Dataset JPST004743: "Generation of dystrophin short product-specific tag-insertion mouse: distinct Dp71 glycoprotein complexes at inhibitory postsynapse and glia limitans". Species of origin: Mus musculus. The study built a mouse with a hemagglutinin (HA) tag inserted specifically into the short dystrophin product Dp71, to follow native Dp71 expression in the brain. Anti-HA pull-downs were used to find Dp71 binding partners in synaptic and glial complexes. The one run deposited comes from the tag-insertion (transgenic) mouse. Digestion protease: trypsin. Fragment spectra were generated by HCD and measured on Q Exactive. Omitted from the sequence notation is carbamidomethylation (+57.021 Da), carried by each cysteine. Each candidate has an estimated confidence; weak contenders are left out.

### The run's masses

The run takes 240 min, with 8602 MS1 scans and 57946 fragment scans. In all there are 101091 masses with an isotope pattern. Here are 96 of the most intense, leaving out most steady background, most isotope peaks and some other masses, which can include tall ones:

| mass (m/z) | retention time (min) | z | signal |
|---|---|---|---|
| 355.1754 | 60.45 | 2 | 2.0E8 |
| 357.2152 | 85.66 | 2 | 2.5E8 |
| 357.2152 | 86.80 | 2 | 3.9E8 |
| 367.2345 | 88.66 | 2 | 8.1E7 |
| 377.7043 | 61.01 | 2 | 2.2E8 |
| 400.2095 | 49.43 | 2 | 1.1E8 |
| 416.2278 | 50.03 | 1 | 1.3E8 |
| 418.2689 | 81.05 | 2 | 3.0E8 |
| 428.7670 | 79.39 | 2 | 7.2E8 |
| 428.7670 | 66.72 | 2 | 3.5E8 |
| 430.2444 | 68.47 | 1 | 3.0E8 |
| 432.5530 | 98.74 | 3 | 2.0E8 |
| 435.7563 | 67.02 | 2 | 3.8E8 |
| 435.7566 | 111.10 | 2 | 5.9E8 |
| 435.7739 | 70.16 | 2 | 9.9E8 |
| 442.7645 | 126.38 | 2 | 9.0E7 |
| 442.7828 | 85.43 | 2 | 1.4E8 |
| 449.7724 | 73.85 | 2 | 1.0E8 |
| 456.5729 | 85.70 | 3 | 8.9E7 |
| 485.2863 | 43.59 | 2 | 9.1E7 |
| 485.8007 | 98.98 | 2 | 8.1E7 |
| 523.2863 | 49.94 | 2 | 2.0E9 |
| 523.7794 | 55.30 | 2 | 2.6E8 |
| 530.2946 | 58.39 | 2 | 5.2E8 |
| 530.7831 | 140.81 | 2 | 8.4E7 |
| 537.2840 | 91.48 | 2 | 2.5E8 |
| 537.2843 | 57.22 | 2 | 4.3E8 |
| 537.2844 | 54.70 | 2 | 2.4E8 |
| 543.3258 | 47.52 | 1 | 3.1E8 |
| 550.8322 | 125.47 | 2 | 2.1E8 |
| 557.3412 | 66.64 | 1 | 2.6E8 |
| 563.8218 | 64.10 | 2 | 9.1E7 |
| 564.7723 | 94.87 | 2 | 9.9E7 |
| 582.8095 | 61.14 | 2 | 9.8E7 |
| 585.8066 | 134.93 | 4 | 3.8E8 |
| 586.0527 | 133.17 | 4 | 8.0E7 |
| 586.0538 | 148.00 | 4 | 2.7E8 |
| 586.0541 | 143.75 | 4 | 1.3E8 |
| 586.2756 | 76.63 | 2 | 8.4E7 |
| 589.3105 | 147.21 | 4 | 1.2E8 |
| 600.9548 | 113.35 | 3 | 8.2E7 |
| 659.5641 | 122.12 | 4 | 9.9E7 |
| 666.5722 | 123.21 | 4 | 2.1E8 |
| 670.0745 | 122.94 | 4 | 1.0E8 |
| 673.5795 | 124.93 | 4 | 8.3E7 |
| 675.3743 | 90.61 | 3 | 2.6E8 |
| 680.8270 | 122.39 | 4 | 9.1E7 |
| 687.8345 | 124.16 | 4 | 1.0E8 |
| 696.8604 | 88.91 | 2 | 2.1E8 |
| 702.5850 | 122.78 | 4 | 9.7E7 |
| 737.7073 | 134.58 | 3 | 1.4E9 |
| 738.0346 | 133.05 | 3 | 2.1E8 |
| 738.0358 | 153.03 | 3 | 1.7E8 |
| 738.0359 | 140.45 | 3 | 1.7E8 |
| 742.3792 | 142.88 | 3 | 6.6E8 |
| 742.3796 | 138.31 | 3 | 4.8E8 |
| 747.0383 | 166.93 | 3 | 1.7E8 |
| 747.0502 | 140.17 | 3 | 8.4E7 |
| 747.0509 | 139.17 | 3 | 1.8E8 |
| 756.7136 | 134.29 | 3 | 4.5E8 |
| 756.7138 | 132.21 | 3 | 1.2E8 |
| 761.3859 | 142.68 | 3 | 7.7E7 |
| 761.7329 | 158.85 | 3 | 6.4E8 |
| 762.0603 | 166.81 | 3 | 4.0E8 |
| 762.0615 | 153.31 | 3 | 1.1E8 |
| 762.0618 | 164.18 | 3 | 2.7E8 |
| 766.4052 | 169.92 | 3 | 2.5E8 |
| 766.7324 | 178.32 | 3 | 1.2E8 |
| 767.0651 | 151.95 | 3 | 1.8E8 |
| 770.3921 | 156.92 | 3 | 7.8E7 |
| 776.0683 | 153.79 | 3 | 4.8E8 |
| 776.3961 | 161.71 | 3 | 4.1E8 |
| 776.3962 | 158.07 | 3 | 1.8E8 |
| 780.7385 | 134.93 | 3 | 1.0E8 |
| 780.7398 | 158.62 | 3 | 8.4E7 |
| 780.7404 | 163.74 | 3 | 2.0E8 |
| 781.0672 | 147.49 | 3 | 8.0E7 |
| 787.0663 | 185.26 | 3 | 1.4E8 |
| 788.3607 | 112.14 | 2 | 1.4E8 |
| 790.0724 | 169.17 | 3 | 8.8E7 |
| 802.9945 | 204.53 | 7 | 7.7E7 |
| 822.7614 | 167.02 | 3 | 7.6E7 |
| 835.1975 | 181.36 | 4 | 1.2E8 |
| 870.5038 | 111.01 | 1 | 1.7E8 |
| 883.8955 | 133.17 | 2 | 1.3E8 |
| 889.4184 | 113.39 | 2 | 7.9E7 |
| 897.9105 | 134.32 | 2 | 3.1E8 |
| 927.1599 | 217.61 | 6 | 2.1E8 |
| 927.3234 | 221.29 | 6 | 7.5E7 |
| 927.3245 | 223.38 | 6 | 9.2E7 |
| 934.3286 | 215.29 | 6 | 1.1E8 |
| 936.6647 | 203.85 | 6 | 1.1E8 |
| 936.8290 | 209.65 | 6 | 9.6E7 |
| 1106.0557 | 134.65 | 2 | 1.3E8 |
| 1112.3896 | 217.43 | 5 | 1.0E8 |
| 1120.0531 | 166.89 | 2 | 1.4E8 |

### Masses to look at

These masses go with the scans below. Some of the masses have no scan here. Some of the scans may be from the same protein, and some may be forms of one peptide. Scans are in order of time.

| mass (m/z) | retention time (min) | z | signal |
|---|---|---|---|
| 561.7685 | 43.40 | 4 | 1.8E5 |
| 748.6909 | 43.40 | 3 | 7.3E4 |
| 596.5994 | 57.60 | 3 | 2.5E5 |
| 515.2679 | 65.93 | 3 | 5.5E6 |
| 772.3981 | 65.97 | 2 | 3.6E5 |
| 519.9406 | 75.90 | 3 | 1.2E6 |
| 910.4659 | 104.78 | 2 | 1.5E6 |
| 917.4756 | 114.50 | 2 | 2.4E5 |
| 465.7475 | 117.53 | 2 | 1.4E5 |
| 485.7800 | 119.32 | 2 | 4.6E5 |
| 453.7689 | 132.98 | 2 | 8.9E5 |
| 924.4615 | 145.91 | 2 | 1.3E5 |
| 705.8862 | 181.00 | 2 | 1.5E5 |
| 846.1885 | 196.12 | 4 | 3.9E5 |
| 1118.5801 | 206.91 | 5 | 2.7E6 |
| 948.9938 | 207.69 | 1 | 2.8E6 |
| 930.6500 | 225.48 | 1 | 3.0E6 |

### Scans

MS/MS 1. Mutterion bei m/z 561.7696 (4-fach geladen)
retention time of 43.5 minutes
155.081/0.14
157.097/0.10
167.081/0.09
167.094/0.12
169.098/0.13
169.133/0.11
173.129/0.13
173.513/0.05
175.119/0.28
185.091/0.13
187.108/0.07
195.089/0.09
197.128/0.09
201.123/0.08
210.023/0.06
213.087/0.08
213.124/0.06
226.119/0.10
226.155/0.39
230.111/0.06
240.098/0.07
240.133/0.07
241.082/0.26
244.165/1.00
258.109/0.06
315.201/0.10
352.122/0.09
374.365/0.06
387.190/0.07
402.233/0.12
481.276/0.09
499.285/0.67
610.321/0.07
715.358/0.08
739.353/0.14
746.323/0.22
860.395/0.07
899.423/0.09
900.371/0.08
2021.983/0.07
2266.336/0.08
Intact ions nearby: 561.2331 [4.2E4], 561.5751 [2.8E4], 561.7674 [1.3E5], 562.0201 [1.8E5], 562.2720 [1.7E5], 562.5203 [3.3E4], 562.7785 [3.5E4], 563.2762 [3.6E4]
Hits:
* KEEEETPKAESTEQEPSAPK (strong)
Fragment ions: y2 244.165, y3 315.201, y4 402.233, y5 499.285, b3 387.190, b6 746.323, y2-H2O 226.155, y5-H2O 481.276, y6-H2O 610.321, y7-NH3 739.353, b2-H2O 240.133, b3-H2O(2+) 185.091, int AP 169.098, int EQ-CO 230.111, int EQ-H2O 240.098, int EQ 258.109

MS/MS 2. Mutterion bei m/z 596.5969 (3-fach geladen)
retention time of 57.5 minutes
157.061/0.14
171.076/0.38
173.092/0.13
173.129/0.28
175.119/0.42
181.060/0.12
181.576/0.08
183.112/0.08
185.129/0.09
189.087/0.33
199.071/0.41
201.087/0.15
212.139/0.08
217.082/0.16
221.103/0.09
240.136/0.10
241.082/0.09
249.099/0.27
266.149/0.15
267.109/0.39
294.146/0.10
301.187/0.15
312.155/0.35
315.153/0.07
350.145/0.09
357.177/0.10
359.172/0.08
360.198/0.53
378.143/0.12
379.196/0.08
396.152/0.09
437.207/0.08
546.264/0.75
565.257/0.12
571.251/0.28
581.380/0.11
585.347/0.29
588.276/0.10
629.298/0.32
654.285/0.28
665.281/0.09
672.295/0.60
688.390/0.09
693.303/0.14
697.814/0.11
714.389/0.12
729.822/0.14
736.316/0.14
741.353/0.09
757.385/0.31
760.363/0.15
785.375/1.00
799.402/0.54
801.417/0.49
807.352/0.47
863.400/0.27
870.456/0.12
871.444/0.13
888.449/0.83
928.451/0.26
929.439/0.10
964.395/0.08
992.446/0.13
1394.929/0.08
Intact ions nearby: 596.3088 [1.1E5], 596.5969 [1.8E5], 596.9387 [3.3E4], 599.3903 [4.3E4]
Hits:
* ESLAEEHEGLM(+15.99)GEGQR (strong)
Fragment ions: y1 175.119, y3 360.198, y5 546.264, y6 693.303, y8 863.400, y9 992.446, y10(2+) 565.257, y13(2+) 729.822, b2 217.082, b15(2+) 807.352, y6-CH4SO 629.298, y8-CH4SO 799.402, y9-CH4SO 928.451, b2-H2O 199.071, b3-H2O 312.155, b9-H2O 964.395, a2 189.087, int EEH-H2O 378.143, int EEH 396.152

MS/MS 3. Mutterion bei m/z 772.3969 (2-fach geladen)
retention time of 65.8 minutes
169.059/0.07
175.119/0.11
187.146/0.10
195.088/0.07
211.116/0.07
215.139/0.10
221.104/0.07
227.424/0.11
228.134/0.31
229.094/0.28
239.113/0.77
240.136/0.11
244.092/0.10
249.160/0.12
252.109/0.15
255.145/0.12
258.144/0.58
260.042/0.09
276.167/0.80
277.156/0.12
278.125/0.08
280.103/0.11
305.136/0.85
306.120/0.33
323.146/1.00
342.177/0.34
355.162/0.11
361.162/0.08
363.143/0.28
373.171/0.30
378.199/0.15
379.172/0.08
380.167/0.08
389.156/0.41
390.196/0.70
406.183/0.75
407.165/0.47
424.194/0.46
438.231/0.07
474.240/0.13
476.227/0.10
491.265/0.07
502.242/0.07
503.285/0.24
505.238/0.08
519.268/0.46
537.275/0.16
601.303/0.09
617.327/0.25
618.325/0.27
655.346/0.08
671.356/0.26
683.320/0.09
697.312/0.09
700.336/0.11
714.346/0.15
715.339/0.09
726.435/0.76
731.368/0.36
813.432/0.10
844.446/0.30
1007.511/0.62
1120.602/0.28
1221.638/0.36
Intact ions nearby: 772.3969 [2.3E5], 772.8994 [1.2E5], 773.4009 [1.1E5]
Hits:
* ANHTIYINNLNEK (very strong)
Fragment ions: y3 390.196, y4 503.285, y5 617.327, y6 731.368, y7 844.446, y8 1007.511, y9 1120.602, y10 1221.638, b3 323.146, b4 424.194, b5 537.275, b6 700.336, b7 813.432, y2-H2O 258.144, y3-NH3 373.171, y6-NH3 714.346, y11-NH3(2+) 671.356, b2-NH3 169.059, b3-H2O 305.136, b3-NH3 306.120, b4-H2O 406.183, b4-NH3 407.165, b5-H2O 519.268, b6-NH3 683.320, int TI-CO 187.146, int TI 215.139, int HT-H2O 221.104, int IN 228.134, int NN 229.094, int HT 239.113, int NE 244.092, int IY-CO 249.160, int NH 252.109, int IY 277.156, int INN 342.177, int TIY 378.199, int YINN 505.238

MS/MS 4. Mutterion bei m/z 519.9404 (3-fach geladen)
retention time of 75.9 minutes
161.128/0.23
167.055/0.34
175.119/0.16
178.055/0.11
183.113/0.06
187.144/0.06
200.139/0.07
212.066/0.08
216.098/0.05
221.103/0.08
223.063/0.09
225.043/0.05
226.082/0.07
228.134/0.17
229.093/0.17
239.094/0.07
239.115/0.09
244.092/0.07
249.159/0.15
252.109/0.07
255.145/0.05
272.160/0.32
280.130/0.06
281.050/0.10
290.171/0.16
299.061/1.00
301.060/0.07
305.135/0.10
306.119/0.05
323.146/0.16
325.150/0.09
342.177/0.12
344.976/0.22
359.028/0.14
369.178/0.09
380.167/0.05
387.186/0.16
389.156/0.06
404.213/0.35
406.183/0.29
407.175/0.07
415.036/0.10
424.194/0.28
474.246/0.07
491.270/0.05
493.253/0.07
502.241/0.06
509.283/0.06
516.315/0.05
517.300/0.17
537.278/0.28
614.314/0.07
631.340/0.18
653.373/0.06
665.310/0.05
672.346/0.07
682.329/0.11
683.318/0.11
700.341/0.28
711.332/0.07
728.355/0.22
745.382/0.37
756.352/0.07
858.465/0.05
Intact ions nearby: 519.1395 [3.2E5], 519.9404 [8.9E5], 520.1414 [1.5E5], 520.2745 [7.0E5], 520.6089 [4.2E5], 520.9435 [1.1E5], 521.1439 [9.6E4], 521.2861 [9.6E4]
Relative to scan 3, the neutral mass is about 14.02 Da heavier. Recurring here: scan 3's b3, b4, b5 and b6. Shifted by that mass: scan 3's y3 to 404.213, y4 to 517.300, y5 to 631.340, y6 to 745.382, y7 to 858.465.
Hits:
* ANHTIYINNLNE(+14.02)K (moderate)
* ANHTIYINNLNEK(+14.02) (very weak)
The site of the modification is ambiguous.
Fragment ions for the first candidate: y2 290.171, y3 404.213, y4 517.300, y5 631.340, y6 745.382, y7 858.465, b3 323.146, b4 424.194, b5 537.278, b6 700.341, y2-H2O 272.160, y3-NH3 387.186, y5-NH3 614.314, y6-NH3 728.355, b3-H2O 305.135, b3-NH3 306.119, b4-H2O 406.183, b6-H2O 682.329, b6-NH3 683.318, a5 509.283, a6 672.346, int IN-CO 200.139, int HT-H2O 221.103, int IN 228.134, int NN 229.093, int HT 239.115, int NH 252.109, int INN 342.177

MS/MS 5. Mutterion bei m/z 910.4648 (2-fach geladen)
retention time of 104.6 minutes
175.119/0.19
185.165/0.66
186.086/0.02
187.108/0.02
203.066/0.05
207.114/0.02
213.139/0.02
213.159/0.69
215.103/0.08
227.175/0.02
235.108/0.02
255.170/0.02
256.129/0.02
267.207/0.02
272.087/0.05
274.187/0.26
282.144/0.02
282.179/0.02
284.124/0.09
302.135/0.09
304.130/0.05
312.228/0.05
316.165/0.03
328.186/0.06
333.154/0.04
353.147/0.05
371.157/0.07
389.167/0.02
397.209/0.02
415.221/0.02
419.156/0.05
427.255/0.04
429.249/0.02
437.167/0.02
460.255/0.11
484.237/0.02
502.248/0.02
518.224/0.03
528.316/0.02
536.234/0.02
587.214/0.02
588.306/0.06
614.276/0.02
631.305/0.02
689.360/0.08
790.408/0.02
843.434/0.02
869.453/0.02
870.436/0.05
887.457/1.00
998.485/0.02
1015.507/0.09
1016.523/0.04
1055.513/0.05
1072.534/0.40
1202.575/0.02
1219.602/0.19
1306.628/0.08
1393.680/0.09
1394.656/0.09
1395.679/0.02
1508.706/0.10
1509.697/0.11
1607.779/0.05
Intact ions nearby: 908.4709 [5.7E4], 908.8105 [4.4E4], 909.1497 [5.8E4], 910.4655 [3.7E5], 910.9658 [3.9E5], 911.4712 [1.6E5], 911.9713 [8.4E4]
Hits:
* VLVDSSFGQPTTQGEVR (very strong)
Fragment ions: y1 175.119, y2 274.187, y4 460.255, y5 588.306, y6 689.360, y7 790.408, y8 887.457, y9 1015.507, y10 1072.534, y11 1219.602, y12 1306.628, y13 1393.680, y14 1508.706, y15 1607.779, b2 213.159, b3 312.228, b4 427.255, y8-H2O 869.453, y8-NH3 870.436, y9-NH3 998.485, y10-NH3 1055.513, y11-NH3 1202.575, a2 185.165, int GQ 186.086, int VD-CO 187.108, int DS 203.066, int SF-CO 207.114, int VD 215.103, int SF 235.108, int VDS-H2O 284.124, int VDS 302.135, int LVD 328.186, int FGQ 333.154, int VDSS 389.167, int LVDS 415.221, int DSSF 437.167, int PTTQGE 614.276, y14 13C 1509.697

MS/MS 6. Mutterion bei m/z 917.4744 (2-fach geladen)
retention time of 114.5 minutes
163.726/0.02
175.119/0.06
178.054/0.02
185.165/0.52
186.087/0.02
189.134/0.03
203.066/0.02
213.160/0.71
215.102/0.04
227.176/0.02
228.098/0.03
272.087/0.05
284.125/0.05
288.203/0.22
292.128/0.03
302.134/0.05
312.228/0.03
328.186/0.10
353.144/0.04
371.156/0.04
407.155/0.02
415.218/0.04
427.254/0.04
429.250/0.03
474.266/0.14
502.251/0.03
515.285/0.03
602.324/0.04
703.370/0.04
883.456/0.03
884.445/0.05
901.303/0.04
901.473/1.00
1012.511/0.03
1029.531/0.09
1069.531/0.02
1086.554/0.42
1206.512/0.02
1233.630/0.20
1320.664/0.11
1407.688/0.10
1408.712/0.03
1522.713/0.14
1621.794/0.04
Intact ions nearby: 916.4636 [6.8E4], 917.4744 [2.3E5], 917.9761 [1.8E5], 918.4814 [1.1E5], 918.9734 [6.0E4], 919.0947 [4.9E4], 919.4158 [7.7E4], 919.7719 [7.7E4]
Compared with scan 5, this peptide measures about 14.02 Da heavier. The peaks in common include scan 5's b2, b3 and b4. Shifted by that mass: that scan's y1 to 189.134, y2 to 288.203, y4 to 474.266, y5 to 602.324, y6 to 703.370.
Hits:
* VLVDSSFGQPTTQGEVR(+14.02) (moderate)
* VLVDSSFGQPTTQGE(+14.02)VR (very weak)
The site of the modification is ambiguous.
Fragment ions for the first candidate: y1 189.134, y2 288.203, y4 474.266, y5 602.324, y6 703.370, y8 901.473, y9 1029.531, y10 1086.554, y11 1233.630, y12 1320.664, y13 1407.688, y14 1522.713, y15 1621.794, b2 213.160, b3 312.228, b4 427.254, y8-H2O 883.456, y8-NH3 884.445, y10-NH3 1069.531, b10-H2O 1012.511, a2 185.165, int GQ 186.087, int DS 203.066, int VD 215.102, int VDS-H2O 284.125, int SFG 292.128, int VDS 302.134, int LVD 328.186, int LVDS 415.218

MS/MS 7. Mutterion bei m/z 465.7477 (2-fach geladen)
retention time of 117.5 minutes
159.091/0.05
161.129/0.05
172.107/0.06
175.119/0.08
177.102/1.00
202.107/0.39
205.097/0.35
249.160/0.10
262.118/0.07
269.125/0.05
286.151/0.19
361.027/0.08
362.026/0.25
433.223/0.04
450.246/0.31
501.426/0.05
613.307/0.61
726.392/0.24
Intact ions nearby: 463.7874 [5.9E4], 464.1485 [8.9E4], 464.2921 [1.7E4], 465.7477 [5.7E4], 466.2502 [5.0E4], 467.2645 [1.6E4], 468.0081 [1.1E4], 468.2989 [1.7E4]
Hits:
* GFLYFNR(+14.02) (moderate)
Fragment ions: y3 450.246, y4 613.307, y5 726.392, b2 205.097, y1-NH3 172.107, y2-NH3 286.151, y3-NH3 433.223, a2 177.102, int FN 262.118

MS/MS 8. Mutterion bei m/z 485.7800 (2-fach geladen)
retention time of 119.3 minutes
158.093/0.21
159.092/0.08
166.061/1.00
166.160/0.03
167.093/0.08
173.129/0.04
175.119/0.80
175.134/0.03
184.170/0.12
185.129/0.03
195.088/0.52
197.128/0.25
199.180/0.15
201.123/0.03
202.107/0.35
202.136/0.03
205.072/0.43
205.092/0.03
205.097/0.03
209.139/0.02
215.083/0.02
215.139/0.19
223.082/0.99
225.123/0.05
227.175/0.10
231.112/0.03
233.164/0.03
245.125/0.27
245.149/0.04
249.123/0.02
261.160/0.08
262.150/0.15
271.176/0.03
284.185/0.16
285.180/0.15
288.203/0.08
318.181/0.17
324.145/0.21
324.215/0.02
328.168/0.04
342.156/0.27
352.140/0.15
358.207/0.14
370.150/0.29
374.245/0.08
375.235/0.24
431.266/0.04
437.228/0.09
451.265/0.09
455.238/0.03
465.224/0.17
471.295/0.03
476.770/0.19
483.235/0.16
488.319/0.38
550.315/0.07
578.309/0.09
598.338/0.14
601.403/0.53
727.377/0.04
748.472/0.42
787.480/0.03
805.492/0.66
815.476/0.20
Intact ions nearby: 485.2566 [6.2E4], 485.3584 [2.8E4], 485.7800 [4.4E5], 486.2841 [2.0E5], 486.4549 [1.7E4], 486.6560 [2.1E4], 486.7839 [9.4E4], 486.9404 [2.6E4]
Hits:
* (+27.99)-HGFLILSR (strong)
Fragment ions: y1 175.119, y2 262.150, y3 375.235, y4 488.319, y5 601.403, y6 748.472, y7 805.492, b1 166.061, b2 223.082, b3 370.150, b4 483.235, y1-NH3 158.093, y2-NH3 245.125, y3-NH3 358.207, y4-NH3 471.295, y7-H2O 787.480, b2-H2O 205.072, b3-H2O 352.140, b4-H2O 465.224, b5-H2O 578.309, a2 195.088, a3 342.156, a4 455.238, precursor-H2O(2+) 476.770, int LS-CO 173.129, int LI-CO 199.180, int LS 201.123, int GF 205.097, int LI 227.175, int FL-CO 233.164, int FL 261.160, int GFL 318.181, int FLI 374.245, int GFLI 431.266

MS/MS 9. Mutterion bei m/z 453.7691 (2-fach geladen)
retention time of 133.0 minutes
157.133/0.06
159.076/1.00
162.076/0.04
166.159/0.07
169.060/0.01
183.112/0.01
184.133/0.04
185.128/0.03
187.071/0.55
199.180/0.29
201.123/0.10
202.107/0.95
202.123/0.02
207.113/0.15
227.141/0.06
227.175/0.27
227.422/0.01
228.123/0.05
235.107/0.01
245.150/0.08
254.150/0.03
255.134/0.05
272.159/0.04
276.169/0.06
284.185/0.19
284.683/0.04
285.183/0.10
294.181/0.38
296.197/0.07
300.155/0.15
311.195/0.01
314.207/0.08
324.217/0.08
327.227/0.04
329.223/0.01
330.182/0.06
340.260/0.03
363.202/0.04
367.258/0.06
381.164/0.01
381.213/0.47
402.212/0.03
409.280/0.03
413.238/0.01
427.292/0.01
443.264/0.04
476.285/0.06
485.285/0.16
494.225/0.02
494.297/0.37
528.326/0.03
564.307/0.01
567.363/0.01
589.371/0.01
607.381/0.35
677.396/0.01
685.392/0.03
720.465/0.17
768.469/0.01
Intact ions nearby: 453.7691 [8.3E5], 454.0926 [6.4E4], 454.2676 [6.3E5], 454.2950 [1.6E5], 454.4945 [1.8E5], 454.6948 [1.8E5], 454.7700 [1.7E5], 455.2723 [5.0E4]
Hits:
* DALLLSFK (very strong)
Fragment ions: y2 294.181, y3 381.213, y4 494.297, y5 607.381, y6 720.465, b2 187.071, b3 300.155, b4 413.238, y2-H2O 276.169, y3-H2O 363.202, y4-H2O 476.285, y5-H2O 589.371, b2-H2O 169.060, a2 159.076, a3 272.159, int AL-CO 157.133, int LS-H2O 183.112, int AL 185.128, int LL-CO 199.180, int LS 201.123, int SF-CO 207.113, int LL 227.175, int SF 235.107, int LLS-H2O 296.197, int LLS 314.207, int LLL 340.260, int LLLS 427.292

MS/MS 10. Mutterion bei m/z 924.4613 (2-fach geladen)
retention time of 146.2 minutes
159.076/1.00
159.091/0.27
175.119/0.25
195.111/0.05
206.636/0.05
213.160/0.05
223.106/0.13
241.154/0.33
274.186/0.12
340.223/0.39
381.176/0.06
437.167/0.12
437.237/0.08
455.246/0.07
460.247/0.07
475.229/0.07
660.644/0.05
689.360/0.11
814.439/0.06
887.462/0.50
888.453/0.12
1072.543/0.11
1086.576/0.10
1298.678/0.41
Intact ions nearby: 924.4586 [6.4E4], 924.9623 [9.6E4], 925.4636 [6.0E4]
Compared with scan 5, the neutral mass is about 27.99 Da heavier. Recurring here: that scan's y1, y2, y4, y6, y8 and y10. Shifted by that mass: that scan's b2 to 241.154, b3 to 340.223, b4 to 455.246.
Hits:
* (+27.99)-VLVDSSFGQPTTQGEVR (strong)
Fragment ions: y1 175.119, y2 274.186, y4 460.247, y6 689.360, y8 887.462, y10 1072.543, b2 241.154, b3 340.223, b4 455.246, b4-H2O 437.237, a2 213.160, int DSSF 437.167

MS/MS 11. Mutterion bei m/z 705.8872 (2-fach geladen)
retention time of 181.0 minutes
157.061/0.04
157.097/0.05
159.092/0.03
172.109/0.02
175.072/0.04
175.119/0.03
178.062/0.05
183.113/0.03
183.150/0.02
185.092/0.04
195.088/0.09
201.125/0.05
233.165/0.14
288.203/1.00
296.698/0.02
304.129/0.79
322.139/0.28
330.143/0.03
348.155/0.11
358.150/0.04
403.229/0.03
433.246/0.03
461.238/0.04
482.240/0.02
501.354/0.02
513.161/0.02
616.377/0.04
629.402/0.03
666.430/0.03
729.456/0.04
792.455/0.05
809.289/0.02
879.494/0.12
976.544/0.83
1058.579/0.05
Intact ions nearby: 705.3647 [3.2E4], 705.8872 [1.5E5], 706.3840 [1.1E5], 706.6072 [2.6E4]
Hits:
* SSFLPSYIIDVR(+14.02) (moderate)
Fragment ions: y2 288.203, y3 403.229, y5 629.402, y6 792.455, y7 879.494, y8 976.544, b2 175.072, b3 322.139, y1-NH3 172.109, b2-H2O 157.061, b3-H2O 304.129, int PS-CO 157.097, int PS 185.092, int PSY-H2O 330.143, int PSY 348.155, int LPSY 461.238

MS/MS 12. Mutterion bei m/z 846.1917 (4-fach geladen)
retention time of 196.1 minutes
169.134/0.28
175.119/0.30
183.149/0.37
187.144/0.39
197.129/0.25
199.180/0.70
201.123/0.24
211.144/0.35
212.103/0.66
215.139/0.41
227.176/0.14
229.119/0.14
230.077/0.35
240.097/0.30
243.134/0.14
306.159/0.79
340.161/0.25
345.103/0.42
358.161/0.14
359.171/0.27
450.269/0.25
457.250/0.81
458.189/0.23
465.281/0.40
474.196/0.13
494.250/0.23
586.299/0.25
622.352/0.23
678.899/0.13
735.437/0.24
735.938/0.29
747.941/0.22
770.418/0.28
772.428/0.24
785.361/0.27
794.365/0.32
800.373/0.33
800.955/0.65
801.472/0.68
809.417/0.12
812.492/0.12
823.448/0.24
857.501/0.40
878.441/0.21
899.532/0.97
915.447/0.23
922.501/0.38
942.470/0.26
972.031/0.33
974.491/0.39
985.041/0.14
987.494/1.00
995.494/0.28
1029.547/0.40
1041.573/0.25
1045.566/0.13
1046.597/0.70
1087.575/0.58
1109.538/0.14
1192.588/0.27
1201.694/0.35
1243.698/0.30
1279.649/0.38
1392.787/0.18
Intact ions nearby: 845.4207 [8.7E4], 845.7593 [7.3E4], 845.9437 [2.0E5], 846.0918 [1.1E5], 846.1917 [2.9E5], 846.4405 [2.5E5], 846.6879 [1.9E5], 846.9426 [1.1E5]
Hits:
* DDRYIHPQQEAFSIQLISPVSWEAIPNAR selected as M+1 (weak)
Fragment ions: y1 175.119, y4 457.250, y7 770.418, b6 800.373, b13(2+) 794.365, y19-NH3(2+) 1041.573, b13-H2O(2+) 785.361, a3 359.171

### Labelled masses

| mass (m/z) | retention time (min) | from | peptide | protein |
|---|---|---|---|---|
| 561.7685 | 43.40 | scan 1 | KEEEETPKAESTEQEPSAPK | Cpsf1 |
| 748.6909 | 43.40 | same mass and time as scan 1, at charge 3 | KEEEETPKAESTEQEPSAPK | Cpsf1 |
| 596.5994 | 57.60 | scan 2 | ESLAEEHEGLM(+15.99)GEGQR | Cpsf1 |
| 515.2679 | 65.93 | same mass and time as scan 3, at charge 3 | ANHTIYINNLNEK | Snrpa |
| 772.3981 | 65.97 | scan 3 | ANHTIYINNLNEK | Snrpa |
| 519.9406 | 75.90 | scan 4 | ANHTIYINNLNE(+14.02)K (site uncertain) | Snrpa |
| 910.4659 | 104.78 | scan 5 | VLVDSSFGQPTTQGEVR | Cpsf1 |
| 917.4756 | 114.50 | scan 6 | VLVDSSFGQPTTQGEVR(+14.02) (site uncertain) | Cpsf1 |
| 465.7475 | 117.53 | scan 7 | GFLYFNR(+14.02) (uncertain) | Cpsf1, if the peptide is right |
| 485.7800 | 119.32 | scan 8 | (+27.99)-HGFLILSR | Cpsf1 |
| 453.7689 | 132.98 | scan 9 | DALLLSFK | Cpsf1 |
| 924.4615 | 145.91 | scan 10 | (+27.99)-VLVDSSFGQPTTQGEVR | Cpsf1 |
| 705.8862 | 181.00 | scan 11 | SSFLPSYIIDVR(+14.02) (uncertain) | Cpsf1, if the peptide is right |
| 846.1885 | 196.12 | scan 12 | DDRYIHPQQEAFSIQLISPVSWEAIPNAR selected as M+1 (uncertain) | Cpsf1, if the peptide is right |
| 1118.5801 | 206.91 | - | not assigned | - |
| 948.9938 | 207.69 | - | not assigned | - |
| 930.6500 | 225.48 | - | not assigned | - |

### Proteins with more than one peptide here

- Scans 1, 2, 5, 6, 8, 9 and 10: 5 peptides of Cleavage and polyadenylation specificity factor subunit 1 (Cpsf1, Q9EPU4). These scans cover residues 92-99, 167-182, 543-562, 570-577 and 815-831 of its 1441 residues. Scans 7, 11 and 12 may belong here too.